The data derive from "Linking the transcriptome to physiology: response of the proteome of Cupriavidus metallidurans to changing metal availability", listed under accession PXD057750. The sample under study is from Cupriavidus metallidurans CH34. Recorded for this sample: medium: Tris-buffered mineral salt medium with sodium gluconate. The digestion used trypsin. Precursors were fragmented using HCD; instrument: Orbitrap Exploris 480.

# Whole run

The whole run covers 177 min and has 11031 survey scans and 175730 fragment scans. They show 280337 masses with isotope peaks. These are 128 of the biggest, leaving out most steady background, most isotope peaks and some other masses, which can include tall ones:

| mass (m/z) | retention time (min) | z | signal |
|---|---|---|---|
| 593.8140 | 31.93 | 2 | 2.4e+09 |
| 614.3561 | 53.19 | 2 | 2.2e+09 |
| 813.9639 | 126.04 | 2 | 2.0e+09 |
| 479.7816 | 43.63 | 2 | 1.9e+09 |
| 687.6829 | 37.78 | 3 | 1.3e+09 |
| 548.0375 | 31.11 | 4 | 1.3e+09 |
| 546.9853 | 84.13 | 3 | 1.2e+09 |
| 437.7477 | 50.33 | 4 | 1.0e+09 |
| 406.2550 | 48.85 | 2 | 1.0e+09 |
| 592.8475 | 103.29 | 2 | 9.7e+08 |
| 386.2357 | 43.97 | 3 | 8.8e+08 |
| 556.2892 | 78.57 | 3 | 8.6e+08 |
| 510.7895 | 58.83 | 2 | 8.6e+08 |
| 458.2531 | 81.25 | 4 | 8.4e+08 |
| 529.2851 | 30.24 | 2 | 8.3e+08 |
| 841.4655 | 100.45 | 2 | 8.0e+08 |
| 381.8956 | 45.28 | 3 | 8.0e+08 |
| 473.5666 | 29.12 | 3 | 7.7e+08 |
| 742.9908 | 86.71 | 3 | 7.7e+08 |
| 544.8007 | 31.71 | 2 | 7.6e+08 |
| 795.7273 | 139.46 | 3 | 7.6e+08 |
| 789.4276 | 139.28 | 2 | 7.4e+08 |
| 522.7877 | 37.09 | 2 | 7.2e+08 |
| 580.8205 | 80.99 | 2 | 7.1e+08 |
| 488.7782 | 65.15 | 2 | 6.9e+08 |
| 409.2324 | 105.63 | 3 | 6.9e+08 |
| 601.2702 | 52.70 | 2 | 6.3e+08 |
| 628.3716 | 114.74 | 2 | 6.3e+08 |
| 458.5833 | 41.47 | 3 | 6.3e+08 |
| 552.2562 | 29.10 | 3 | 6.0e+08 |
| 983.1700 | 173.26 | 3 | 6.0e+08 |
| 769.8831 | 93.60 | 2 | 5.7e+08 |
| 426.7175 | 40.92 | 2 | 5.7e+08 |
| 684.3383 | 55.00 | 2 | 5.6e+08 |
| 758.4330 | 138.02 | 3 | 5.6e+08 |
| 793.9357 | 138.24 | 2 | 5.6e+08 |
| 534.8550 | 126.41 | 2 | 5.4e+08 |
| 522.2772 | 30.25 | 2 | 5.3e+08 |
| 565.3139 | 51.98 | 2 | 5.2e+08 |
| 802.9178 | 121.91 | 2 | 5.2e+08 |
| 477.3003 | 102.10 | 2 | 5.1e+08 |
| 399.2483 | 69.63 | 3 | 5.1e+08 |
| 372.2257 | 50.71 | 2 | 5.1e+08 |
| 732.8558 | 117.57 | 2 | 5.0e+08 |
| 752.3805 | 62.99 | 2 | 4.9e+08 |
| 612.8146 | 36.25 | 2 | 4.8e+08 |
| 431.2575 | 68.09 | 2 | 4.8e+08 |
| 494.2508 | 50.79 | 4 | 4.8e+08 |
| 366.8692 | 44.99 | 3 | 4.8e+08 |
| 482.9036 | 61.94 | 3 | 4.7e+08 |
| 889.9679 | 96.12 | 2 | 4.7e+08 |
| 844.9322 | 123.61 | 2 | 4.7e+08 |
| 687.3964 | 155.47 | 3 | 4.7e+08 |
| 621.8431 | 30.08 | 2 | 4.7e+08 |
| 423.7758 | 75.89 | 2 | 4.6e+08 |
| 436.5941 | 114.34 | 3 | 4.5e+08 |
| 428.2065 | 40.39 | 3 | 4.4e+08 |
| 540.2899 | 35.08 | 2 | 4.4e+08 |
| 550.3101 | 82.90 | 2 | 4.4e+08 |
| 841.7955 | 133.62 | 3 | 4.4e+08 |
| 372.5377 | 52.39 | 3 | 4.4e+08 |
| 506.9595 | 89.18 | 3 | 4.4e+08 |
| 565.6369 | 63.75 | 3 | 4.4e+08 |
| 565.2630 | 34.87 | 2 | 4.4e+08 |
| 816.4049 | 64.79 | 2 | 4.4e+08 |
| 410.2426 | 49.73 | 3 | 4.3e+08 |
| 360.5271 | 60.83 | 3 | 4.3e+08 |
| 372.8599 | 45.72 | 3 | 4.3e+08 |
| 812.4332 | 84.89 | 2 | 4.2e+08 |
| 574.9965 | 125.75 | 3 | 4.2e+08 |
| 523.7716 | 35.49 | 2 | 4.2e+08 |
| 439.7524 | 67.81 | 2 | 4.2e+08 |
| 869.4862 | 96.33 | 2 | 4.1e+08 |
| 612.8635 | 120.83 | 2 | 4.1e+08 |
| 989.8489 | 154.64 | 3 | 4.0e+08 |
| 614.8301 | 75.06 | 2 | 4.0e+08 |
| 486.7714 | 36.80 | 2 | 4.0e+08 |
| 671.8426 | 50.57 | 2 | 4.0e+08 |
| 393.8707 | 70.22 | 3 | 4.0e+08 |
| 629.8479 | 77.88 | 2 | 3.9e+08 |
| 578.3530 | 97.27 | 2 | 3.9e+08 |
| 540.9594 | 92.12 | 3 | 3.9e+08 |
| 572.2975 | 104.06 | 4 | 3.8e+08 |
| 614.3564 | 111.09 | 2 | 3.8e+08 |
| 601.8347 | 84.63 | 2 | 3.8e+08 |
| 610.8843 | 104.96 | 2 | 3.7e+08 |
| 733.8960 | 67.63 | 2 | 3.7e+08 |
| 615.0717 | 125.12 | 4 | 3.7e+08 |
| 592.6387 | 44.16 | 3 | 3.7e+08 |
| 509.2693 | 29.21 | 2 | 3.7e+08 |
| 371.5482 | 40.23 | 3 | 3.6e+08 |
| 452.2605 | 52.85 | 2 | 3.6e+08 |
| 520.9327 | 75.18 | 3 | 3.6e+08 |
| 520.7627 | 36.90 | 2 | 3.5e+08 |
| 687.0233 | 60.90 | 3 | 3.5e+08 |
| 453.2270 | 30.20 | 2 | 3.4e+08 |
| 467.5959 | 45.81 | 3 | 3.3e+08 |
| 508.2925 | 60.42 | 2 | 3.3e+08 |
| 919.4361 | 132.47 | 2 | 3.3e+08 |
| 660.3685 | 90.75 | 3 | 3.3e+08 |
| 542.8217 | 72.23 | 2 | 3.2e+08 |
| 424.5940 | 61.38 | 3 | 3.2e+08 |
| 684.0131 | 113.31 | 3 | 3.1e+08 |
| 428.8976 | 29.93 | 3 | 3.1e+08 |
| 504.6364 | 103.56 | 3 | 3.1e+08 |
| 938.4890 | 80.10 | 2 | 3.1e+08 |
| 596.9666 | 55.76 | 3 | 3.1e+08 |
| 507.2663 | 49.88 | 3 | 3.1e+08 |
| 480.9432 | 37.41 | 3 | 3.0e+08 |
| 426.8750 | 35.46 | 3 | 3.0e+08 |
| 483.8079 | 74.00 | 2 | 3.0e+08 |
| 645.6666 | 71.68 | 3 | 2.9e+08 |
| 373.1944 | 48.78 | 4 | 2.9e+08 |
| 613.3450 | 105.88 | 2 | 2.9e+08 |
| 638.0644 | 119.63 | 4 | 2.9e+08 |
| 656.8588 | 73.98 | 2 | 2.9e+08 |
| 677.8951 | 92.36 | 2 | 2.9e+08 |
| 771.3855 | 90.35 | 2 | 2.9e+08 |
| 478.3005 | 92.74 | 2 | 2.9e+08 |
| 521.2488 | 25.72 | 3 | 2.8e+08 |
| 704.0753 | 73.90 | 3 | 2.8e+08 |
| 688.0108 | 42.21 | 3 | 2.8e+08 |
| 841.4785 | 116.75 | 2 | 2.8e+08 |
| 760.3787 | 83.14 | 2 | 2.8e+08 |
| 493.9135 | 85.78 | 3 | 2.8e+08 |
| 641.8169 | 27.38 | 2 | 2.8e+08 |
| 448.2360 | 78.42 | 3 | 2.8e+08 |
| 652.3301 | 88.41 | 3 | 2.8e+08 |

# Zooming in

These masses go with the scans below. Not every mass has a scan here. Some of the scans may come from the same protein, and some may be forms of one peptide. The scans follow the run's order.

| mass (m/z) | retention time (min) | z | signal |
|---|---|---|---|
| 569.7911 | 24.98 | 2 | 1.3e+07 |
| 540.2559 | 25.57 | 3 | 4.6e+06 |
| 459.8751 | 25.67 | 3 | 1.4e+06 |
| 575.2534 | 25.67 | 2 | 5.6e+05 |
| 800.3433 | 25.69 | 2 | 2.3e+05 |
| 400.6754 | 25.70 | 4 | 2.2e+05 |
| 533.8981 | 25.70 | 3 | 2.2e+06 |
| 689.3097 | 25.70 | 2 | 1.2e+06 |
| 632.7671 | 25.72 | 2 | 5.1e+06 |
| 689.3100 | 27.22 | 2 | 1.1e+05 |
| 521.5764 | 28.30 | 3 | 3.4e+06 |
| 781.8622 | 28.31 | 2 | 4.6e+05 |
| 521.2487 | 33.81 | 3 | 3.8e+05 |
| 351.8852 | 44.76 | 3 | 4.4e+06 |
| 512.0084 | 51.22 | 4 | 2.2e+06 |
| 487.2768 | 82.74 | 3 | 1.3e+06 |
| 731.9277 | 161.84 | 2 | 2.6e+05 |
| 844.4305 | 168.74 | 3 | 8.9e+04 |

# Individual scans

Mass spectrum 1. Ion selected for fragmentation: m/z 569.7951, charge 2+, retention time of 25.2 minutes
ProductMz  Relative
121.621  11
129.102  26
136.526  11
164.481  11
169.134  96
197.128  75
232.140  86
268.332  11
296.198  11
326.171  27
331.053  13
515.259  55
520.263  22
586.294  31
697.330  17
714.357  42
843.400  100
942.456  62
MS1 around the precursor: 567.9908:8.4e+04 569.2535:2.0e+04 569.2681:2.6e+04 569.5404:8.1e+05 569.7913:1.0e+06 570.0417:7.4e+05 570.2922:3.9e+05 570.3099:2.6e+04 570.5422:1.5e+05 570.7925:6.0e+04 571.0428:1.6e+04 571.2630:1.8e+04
What each peak is: 169.134 is a2 | 197.128 is b2 | 232.140 is y2 | 296.198 is b3 | 326.171 is int. PVE | 515.259 is y5 | 520.263 is y10++ | 586.294 is y6 | 697.330 is y7-NH3 | 714.357 is y7 | 843.400 is y8 | 942.456 is y9
Ranking:
1. VPVEQAPADGR - 0.99
From: Thiol:disulfide interchange protein DsbD (dsbD, Q1LI66)

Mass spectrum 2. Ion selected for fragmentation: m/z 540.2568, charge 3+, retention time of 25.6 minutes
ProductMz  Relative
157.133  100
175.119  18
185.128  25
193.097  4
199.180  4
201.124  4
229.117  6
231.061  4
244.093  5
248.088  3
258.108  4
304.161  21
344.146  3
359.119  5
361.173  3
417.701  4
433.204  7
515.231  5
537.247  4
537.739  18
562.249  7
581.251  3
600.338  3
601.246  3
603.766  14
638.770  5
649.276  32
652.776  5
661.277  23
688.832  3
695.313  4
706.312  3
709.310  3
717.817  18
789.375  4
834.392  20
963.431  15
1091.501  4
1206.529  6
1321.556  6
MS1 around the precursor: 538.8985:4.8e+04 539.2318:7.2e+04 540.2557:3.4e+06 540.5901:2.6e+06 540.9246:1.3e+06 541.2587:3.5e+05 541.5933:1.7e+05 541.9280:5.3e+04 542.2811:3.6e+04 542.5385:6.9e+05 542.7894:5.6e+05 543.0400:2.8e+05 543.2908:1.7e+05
What each peak is: 157.133 is a2 | 175.119 is y1 | 185.128 is b2 | 201.124 is int. ID-CO | 229.117 is int. ID | 231.061 is int. DD | 244.093 is int. DQ | 258.108 is int. QE | 304.161 is y2 | 344.146 is int. IDD | 359.119 is int. DDQ | 417.701 is y6++ | 433.204 is y3 | 537.247 is y8-H2O++ | 537.739 is y8-NH3++ | 562.249 is y4 | 603.766 is y9++ | 649.276 is y5 | 661.277 is y10++ | 709.310 is y11-NH3++ | 717.817 is y11++ | 834.392 is y6 | 963.431 is y7 | 1091.501 is y8 | 1206.529 is y9 | 1321.556 is y10
Ranking:
1. AIIDDQEK(+57.02)SEEER - 0.75
From: Small ribosomal subunit protein uS14 (rpsN, Q1LI50), if the peptide is right

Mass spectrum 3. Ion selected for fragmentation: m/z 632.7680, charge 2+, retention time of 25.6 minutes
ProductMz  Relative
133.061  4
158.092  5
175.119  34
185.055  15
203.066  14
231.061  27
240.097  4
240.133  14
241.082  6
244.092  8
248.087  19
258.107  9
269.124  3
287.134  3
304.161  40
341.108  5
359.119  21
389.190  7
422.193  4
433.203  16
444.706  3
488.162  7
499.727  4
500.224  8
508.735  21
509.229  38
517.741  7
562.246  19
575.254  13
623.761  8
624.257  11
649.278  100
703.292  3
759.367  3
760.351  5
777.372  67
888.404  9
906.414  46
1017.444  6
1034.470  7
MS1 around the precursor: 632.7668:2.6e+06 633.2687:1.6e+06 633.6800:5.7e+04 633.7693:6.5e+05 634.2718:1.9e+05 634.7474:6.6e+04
What each peak is: 158.092 is y1-NH3 | 175.119 is y1 | 203.066 is a2 | 231.061 is b2 | 240.097 is int. QE-H2O | 244.092 is int. DQ | 258.107 is int. QE | 287.134 is y2-NH3 | 304.161 is y2 | 341.108 is b3-H2O | 359.119 is b3 | 389.190 is y6++ | 433.203 is y3 | 444.706 is y7-H2O++ | 488.162 is b4 | 508.735 is y8-H2O++ | 509.229 is y8-NH3++ | 517.741 is y8++ | 562.246 is y4 | 575.254 is y9++ | 623.761 is p-H2O++ | 624.257 is p-NH3++ | 649.278 is y5 | 703.292 is b6 | 759.367 is y6-H2O | 760.351 is y6-NH3 | 777.372 is y6 | 888.404 is y7-H2O | 906.414 is y7 | 1017.444 is y8-NH3 | 1034.470 is y8
Ranking:
1. DDQEKSEEER - 0.99
From: Small ribosomal subunit protein uS14 (rpsN, Q1LI50)

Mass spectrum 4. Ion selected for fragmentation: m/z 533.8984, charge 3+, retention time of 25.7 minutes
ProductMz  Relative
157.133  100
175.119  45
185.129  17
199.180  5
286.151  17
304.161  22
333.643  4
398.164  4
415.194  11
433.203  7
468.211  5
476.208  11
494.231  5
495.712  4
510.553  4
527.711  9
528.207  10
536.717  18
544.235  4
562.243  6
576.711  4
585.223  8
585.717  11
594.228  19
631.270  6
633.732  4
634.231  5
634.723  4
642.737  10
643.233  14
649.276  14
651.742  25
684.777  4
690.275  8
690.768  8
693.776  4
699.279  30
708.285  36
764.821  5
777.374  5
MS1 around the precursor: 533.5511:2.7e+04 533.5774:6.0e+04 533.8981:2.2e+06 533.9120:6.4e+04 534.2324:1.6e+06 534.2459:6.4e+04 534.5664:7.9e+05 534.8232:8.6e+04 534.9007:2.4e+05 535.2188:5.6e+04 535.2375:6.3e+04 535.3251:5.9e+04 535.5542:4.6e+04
Against scan 3, this peptide measures about 335.15 Da heavier. The two peak together, so the shorter may have broken off the longer in the ion source. Shared peaks include scan 3's y1, y2, y3, y4, y5 and y6.
What each peak is: 157.133 is a2 | 175.119 is y1 | 185.129 is b2 | 286.151 is y2-H2O | 304.161 is y2 | 415.194 is y3-H2O | 433.203 is y3 | 476.208 is b8++ | 527.711 is y8-H2O++ | 528.207 is y8-NH3++ | 536.717 is y8++ | 544.235 is y4-H2O | 562.243 is y4 | 585.223 is y9-H2O++ | 585.717 is y9-NH3++ | 594.228 is y9++ | 631.270 is y5-H2O | 642.737 is y10-H2O++ | 643.233 is y10-NH3++ | 649.276 is y5 | 651.742 is y10++ | 699.279 is y11-H2O++ | 708.285 is y11++ | 764.821 is y12++ | 777.374 is y6
Ranking:
1. AIIDDQEKSEEER plus a calcium ion in place of two protons (+37.947 Da), site not determined - 0.90
From: Small ribosomal subunit protein uS14 (rpsN, Q1LI50)

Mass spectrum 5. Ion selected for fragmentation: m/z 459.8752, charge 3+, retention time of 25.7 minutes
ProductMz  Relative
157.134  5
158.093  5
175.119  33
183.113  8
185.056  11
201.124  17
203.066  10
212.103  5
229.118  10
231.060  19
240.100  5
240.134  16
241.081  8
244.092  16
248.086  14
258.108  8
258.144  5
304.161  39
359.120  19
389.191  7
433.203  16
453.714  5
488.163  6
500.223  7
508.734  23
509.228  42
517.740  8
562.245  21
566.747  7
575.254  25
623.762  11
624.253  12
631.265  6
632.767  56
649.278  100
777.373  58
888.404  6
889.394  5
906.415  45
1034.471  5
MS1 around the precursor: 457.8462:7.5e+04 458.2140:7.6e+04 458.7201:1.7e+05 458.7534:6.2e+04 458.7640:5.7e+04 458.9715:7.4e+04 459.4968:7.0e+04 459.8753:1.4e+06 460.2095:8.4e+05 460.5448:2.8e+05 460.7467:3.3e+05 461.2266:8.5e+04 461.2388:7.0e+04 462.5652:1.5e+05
Compared with scan 3, the neutral mass is about 113.08 Da heavier. Shared peaks include that scan's y4, y5, y6, y6++, y7, y8, y8++ and y9++.
What each peak is: 158.093 is y1-NH3 | 175.119 is y1 | 201.124 is a2 | 203.066 is int. DD-CO | 229.118 is b2 | 231.060 is int. DD | 240.100 is int. QE-H2O | 240.134 is int. EK-H2O | 244.092 is int. DQ | 258.108 is int. QE | 258.144 is int. EK | 304.161 is y2 | 359.120 is int. DDQ | 389.191 is y6++ | 433.203 is y3 | 453.714 is y7++ | 488.163 is int. DDQE | 508.734 is y8-H2O++ | 509.228 is y8-NH3++ | 517.740 is y8++ | 562.245 is y4 | 575.254 is y9++ | 623.762 is y10-H2O++ | 624.253 is y10-NH3++ | 631.265 is y5-H2O | 632.767 is y10++ | 649.278 is y5 | 777.373 is y6 | 888.404 is y7-H2O | 889.394 is y7-NH3 | 906.415 is y7 | 1034.471 is y8
Ranking:
1. IDDQEKSEEER - 0.99
From: Small ribosomal subunit protein uS14 (rpsN, Q1LI50)

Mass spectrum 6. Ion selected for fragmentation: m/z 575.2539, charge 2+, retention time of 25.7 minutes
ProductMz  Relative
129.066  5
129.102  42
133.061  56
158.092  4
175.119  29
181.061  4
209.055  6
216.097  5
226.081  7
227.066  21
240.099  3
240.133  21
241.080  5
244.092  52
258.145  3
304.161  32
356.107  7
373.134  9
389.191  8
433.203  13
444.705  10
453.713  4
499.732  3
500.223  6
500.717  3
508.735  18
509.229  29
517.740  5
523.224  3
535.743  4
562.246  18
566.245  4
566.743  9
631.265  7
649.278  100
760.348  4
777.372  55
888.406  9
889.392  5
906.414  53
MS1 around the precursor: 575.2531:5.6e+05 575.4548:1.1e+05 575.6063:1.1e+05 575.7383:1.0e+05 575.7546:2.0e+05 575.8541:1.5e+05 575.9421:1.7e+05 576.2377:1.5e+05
Relative to scan 3, this peptide measures about 115.03 Da lighter. Shared peaks include that scan's y2, y3, y4, y5, y6, y6++, y7 and y8++. Moved by the same mass: that scan's b3 to 244.092 (b2 here), b4 to 373.134 (b3 here).
What each peak is: 158.092 is y1-NH3 | 175.119 is y1 | 216.097 is a2 | 226.081 is b2-H2O | 227.066 is b2-NH3 | 240.133 is int. EK-H2O | 244.092 is b2 | 258.145 is int. EK | 304.161 is y2 | 356.107 is b3-NH3 | 373.134 is b3 | 389.191 is y6++ | 433.203 is y3 | 444.705 is y7-H2O++ | 453.713 is y7++ | 508.735 is y8-H2O++ | 509.229 is y8-NH3++ | 517.740 is y8++ | 562.246 is y4 | 566.245 is p-H2O++ | 566.743 is p-NH3++ | 631.265 is y5-H2O | 649.278 is y5 | 760.348 is y6-NH3 | 777.372 is y6 | 888.406 is y7-H2O | 889.392 is y7-NH3 | 906.414 is y7
Ranking:
1. DQEKSEEER - 0.99
From: Small ribosomal subunit protein uS14 (rpsN, Q1LI50)

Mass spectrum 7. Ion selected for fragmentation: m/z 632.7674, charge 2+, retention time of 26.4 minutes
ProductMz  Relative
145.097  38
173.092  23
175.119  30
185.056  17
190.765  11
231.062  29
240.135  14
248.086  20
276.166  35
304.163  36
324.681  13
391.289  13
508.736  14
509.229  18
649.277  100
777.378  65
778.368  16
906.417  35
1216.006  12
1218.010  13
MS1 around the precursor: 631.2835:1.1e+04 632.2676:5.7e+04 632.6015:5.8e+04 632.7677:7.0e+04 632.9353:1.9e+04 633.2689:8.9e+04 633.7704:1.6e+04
Same precursor as scan 3. Recurring here: that scan's b2, y1, y2, y5, y6 and y7.
What each peak is: 175.119 is y1 | 231.062 is b2 | 304.163 is y2 | 508.736 is y8-H2O++ | 509.229 is y8-NH3++ | 649.277 is y5 | 777.378 is y6 | 906.417 is y7
Ranking:
1. DDQEKSEEER - 0.99
From: Small ribosomal subunit protein uS14 (rpsN, Q1LI50)

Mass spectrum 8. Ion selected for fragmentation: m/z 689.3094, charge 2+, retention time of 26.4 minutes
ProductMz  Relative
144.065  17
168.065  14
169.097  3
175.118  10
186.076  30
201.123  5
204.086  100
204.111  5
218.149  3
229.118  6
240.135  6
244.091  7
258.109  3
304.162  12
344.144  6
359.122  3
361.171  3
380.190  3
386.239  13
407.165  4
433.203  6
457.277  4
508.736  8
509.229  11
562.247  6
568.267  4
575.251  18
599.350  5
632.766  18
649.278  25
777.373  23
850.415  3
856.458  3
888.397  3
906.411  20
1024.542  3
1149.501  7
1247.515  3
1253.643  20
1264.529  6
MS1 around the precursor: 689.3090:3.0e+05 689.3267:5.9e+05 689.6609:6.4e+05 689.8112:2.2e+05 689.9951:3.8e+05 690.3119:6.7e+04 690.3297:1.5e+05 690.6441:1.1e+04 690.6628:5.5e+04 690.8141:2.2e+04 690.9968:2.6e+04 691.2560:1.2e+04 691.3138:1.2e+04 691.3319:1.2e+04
Same neutral mass as scan 5, at another charge. Shared peaks include that scan's y2, y3, y4, y5, y6, y7, y9++ and y10++.
What each peak is: 175.118 is y1 | 201.123 is a2 | 229.118 is b2 | 244.091 is int. DQ | 258.109 is int. QE | 304.162 is y2 | 344.144 is b3 | 359.122 is int. DDQ | 433.203 is y3 | 508.736 is y8-H2O++ | 509.229 is y8-NH3++ | 562.247 is y4 | 575.251 is y9++ | 632.766 is y10++ | 649.278 is y5 | 777.373 is y6 | 888.397 is y7-H2O | 906.411 is y7 | 1149.501 is y9 | 1264.529 is y10
Ranking:
1. IDDQEKSEEER - 0.99
From: Small ribosomal subunit protein uS14 (rpsN, Q1LI50)

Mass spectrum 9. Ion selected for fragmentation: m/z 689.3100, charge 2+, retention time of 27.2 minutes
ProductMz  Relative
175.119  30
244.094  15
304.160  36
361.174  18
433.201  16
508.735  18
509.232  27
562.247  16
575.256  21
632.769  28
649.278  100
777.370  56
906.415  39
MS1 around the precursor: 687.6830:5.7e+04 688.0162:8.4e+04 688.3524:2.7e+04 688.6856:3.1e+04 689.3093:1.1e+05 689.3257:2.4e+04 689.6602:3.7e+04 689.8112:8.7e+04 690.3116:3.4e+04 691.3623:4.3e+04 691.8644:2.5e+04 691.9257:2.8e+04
Same precursor as scan 8. The peaks in common include scan 8's y2, y3, y4, y5, y6, y7, y9++ and y10++.
What each peak is: 175.119 is y1 | 244.094 is int. DQ | 304.160 is y2 | 433.201 is y3 | 508.735 is y8-H2O++ | 509.232 is y8-NH3++ | 562.247 is y4 | 575.256 is y9++ | 632.769 is y10++ | 649.278 is y5 | 777.370 is y6 | 906.415 is y7
Ranking:
1. IDDQEKSEEER - 0.99
From: Small ribosomal subunit protein uS14 (rpsN, Q1LI50)

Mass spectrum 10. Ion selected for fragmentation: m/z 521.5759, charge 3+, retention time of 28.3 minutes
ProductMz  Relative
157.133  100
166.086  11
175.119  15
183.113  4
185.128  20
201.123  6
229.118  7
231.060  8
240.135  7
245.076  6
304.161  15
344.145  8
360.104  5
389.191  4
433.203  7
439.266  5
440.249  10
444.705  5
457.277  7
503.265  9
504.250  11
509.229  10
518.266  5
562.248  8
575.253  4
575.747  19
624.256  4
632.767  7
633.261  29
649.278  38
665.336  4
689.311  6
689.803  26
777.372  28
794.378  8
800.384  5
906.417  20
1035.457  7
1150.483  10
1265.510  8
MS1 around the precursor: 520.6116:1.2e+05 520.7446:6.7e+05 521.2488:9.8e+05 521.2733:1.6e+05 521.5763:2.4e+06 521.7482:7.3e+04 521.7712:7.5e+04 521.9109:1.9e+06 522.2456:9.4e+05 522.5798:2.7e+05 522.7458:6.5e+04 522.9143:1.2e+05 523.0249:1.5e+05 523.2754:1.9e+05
Relative to scan 4, the neutral mass is about 36.97 Da lighter. Recurring here: scan 4's b2, y1, y2, y3, y4, y5 and y6. Moved by the same mass, divided by the ion's charge: scan 4's y9++ to 575.747, y10++ to 633.261, y11++ to 689.803.
What each peak is: 157.133 is a2 | 175.119 is y1 | 185.128 is b2 | 201.123 is int. ID-CO | 229.118 is int. ID | 231.060 is int. DD | 245.076 is int. DQ(+0.98) | 304.161 is y2 | 344.145 is int. IDD | 360.104 is int. DDQ(+0.98) | 389.191 is y6++ | 433.203 is y3 | 444.705 is y7-H2O++ | 509.229 is y8-H2O++ | 562.248 is y4 | 575.747 is y9++ | 624.256 is y10-H2O++ | 633.261 is y10++ | 649.278 is y5 | 689.803 is y11++ | 777.372 is y6 | 906.417 is y7 | 1035.457 is y8 | 1150.483 is y9 | 1265.510 is y10
Ranking:
1. AIIDDQ(+0.98)EKSEEER - 0.99
From: Small ribosomal subunit protein uS14 (rpsN, Q1LI50)

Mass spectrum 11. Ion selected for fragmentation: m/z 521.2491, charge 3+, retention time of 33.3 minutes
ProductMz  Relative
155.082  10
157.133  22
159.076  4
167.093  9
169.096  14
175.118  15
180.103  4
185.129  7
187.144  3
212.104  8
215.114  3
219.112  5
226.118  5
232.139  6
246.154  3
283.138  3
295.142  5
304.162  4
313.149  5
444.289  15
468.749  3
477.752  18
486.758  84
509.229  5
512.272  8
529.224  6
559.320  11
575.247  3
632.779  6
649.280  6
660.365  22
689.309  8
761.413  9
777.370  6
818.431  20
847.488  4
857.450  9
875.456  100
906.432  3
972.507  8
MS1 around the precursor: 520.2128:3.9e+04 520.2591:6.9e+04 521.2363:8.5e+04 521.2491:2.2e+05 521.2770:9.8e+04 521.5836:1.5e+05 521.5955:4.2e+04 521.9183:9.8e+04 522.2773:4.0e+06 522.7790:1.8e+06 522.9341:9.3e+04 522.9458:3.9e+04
Against scan 10, the neutral mass is about 0.98 Da lighter. Recurring here: that scan's b2, y1, y2, y5, y6 and y7. Moved by the same mass, divided by the ion's charge: that scan's y9++ to 575.247, y10++ to 632.779, y11++ to 689.309.
What each peak is: 157.133 is a2 | 175.118 is y1 | 185.129 is b2 | 304.162 is y2 | 509.229 is y8-NH3++ | 575.247 is y9++ | 632.779 is y10++ | 649.280 is y5 | 689.309 is y11++ | 777.370 is y6 | 906.432 is y7
Ranking:
1. AIIDDQEKSEEER - 0.99
From: Small ribosomal subunit protein uS14 (rpsN, Q1LI50)

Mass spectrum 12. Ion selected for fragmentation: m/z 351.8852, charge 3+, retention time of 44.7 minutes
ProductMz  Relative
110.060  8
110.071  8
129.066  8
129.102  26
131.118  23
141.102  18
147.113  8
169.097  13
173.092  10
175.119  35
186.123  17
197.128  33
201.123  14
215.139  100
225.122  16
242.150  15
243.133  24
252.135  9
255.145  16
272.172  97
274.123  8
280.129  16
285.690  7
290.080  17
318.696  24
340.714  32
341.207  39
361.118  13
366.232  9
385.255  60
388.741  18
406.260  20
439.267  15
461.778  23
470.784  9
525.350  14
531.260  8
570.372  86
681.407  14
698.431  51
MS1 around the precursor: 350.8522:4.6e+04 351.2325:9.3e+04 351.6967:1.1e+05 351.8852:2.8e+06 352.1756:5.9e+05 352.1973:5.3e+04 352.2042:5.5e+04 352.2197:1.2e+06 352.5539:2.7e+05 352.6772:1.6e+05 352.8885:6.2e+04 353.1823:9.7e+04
What each peak is: 175.119 is y1 | 215.139 is a2 | 225.122 is b2-H2O | 242.150 is int. LQ | 243.133 is b2 | 255.145 is y2-NH3 | 272.172 is y2 | 285.690 is y4++ | 341.207 is y5-NH3++ | 385.255 is y3 | 406.260 is y6++ | 461.778 is y7-H2O++ | 470.784 is y7++ | 570.372 is y4 | 681.407 is y5-NH3 | 698.431 is y5
Ranking:
1. LELQK(+57.02)LPR - 0.90
From: Small ribosomal subunit protein uS14 (rpsN, Q1LI50)

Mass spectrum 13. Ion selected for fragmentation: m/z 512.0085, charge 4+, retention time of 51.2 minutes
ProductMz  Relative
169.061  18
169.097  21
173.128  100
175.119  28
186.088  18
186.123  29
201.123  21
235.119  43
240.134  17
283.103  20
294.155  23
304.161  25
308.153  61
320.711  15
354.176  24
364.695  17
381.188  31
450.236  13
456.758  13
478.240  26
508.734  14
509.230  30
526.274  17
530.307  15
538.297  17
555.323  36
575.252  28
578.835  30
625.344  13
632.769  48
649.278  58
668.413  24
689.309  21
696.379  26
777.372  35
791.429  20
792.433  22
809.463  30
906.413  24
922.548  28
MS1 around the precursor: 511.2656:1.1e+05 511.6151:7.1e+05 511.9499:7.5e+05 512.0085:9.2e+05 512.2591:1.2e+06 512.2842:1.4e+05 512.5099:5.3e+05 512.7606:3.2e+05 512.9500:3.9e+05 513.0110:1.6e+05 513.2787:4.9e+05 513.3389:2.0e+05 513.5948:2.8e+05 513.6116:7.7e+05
Relative to scan 11, this peptide measures about 483.28 Da heavier. Recurring here: scan 11's y1, y2, y5, y6, y7, y9++, y10++ and y11++. Moved by the same mass: scan 11's b2 to 668.413 (b6 here).
What each peak is: 169.061 is b2-NH3 | 175.119 is y1 | 186.088 is b2 | 304.161 is y2 | 508.734 is y8-H2O++ | 509.230 is y8-NH3++ | 538.297 is b5-NH3 | 555.323 is b5 | 575.252 is y9++ | 632.769 is y10++ | 649.278 is y5 | 668.413 is b6 | 689.309 is y11++ | 777.372 is y6 | 906.413 is y7
Ranking:
1. ANLK(+57.02)AIIDDQEKSEEER - 0.70
From: Small ribosomal subunit protein uS14 (rpsN, Q1LI50), if the peptide is right

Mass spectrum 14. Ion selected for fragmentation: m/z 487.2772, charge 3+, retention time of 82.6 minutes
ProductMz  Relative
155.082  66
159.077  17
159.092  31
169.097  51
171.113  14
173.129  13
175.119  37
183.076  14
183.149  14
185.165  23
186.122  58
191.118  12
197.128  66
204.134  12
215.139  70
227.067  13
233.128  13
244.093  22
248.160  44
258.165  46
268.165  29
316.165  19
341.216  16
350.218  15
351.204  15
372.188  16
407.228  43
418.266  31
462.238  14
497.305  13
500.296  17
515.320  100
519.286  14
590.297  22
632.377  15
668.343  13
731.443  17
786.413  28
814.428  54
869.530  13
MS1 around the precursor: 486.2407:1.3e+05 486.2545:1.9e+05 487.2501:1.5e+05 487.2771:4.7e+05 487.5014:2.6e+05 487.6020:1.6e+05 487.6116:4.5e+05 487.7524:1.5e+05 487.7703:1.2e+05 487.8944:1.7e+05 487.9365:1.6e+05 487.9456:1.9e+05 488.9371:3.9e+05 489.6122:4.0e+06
What each peak is: 215.139 is a2 | 248.160 is y2 | 258.165 is y5++ | 268.165 is int. IPG | 372.188 is int. K(+57.02)GE | 418.266 is y4 | 497.305 is y5-H2O | 500.296 is y9++ | 515.320 is y5
Ranking:
1. EIAFK(+57.02)GEIPGLTK - 0.35
From: Small ribosomal subunit protein uS14 (rpsN, Q1LI50), if the peptide is right

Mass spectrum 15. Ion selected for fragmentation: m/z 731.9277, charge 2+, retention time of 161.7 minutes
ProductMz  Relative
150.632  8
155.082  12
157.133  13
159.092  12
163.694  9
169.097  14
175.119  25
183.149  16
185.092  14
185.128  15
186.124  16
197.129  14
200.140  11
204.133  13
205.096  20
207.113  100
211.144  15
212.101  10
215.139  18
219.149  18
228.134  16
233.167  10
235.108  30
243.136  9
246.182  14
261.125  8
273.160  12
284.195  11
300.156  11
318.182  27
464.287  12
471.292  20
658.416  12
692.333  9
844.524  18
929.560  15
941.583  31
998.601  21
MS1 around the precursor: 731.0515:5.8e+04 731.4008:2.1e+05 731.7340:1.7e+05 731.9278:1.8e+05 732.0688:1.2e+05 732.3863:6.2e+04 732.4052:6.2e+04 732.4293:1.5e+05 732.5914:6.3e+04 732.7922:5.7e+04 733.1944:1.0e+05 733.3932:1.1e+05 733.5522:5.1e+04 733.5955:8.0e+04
What each peak is: 186.124 is y2-H2O | 204.133 is y2 | 205.096 is b2 | 284.195 is int. GII | 318.182 is b3 | 464.287 is y4 | 471.292 is y9++ | 844.524 is y8 | 941.583 is y9 | 998.601 is y10
Ranking:
1. FGLFGPPGIILFGK - 0.99
From: Thiol:disulfide interchange protein DsbD (dsbD, Q1LI66)

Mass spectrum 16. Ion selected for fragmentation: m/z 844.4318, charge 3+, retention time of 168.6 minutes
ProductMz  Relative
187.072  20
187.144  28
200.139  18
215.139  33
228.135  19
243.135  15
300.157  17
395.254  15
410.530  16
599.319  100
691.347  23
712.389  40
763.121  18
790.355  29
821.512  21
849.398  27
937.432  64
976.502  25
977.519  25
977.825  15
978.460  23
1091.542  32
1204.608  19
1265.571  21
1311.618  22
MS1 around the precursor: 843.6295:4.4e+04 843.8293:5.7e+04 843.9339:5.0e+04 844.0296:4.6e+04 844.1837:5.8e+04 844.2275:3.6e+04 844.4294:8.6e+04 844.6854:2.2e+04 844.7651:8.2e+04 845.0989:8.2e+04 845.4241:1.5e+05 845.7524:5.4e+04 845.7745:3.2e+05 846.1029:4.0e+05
What each peak is: -
Ranking: unknown

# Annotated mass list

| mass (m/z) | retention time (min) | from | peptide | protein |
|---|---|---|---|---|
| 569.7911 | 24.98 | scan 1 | VPVEQAPADGR | dsbD |
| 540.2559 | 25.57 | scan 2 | AIIDDQEK(+57.02)SEEER (uncertain) | rpsN, if the peptide is right |
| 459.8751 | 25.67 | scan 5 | IDDQEKSEEER | rpsN |
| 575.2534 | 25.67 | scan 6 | DQEKSEEER | rpsN |
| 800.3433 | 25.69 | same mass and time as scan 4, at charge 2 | AIIDDQEKSEEER plus a calcium ion in place of two protons (+37.947 Da), site not determined | rpsN |
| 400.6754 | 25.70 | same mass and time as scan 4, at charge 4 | AIIDDQEKSEEER plus a calcium ion in place of two protons (+37.947 Da), site not determined | rpsN |
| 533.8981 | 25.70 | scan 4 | AIIDDQEKSEEER with a calcium ion in place of two protons (+37.947 Da); the site is not settled | rpsN |
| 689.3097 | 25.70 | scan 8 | IDDQEKSEEER | rpsN |
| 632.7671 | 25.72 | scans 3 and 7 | DDQEKSEEER | rpsN |
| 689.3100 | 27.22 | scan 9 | IDDQEKSEEER | rpsN |
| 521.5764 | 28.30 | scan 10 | AIIDDQ(+0.98)EKSEEER | rpsN |
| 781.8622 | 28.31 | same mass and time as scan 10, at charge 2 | AIIDDQ(+0.98)EKSEEER | rpsN |
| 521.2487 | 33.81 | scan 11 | AIIDDQEKSEEER | rpsN |
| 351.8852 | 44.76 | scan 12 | LELQK(+57.02)LPR | rpsN |
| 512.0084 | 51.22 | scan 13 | ANLK(+57.02)AIIDDQEKSEEER (uncertain) | rpsN, if the peptide is right |
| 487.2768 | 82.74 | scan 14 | EIAFK(+57.02)GEIPGLTK (only a guess) | rpsN, if the peptide is right |
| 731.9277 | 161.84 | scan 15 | FGLFGPPGIILFGK | dsbD |
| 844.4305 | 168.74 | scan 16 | no label | - |

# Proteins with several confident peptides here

- Scans 1 and 15: 2 peptides of Thiol:disulfide interchange protein DsbD (dsbD, Q1LI66). These scans cover residues 107-117 and 579-592 of its 624 residues.
- Scans 3, 4, 5, 6, 7, 8, 9, 10, 11 and 12: 5 peptides of Small ribosomal subunit protein uS14 (rpsN, Q1LI50). These scans cover residues 29-41 and 46-53 of its 101 residues. Scans 2, 13 and 14 may belong here too.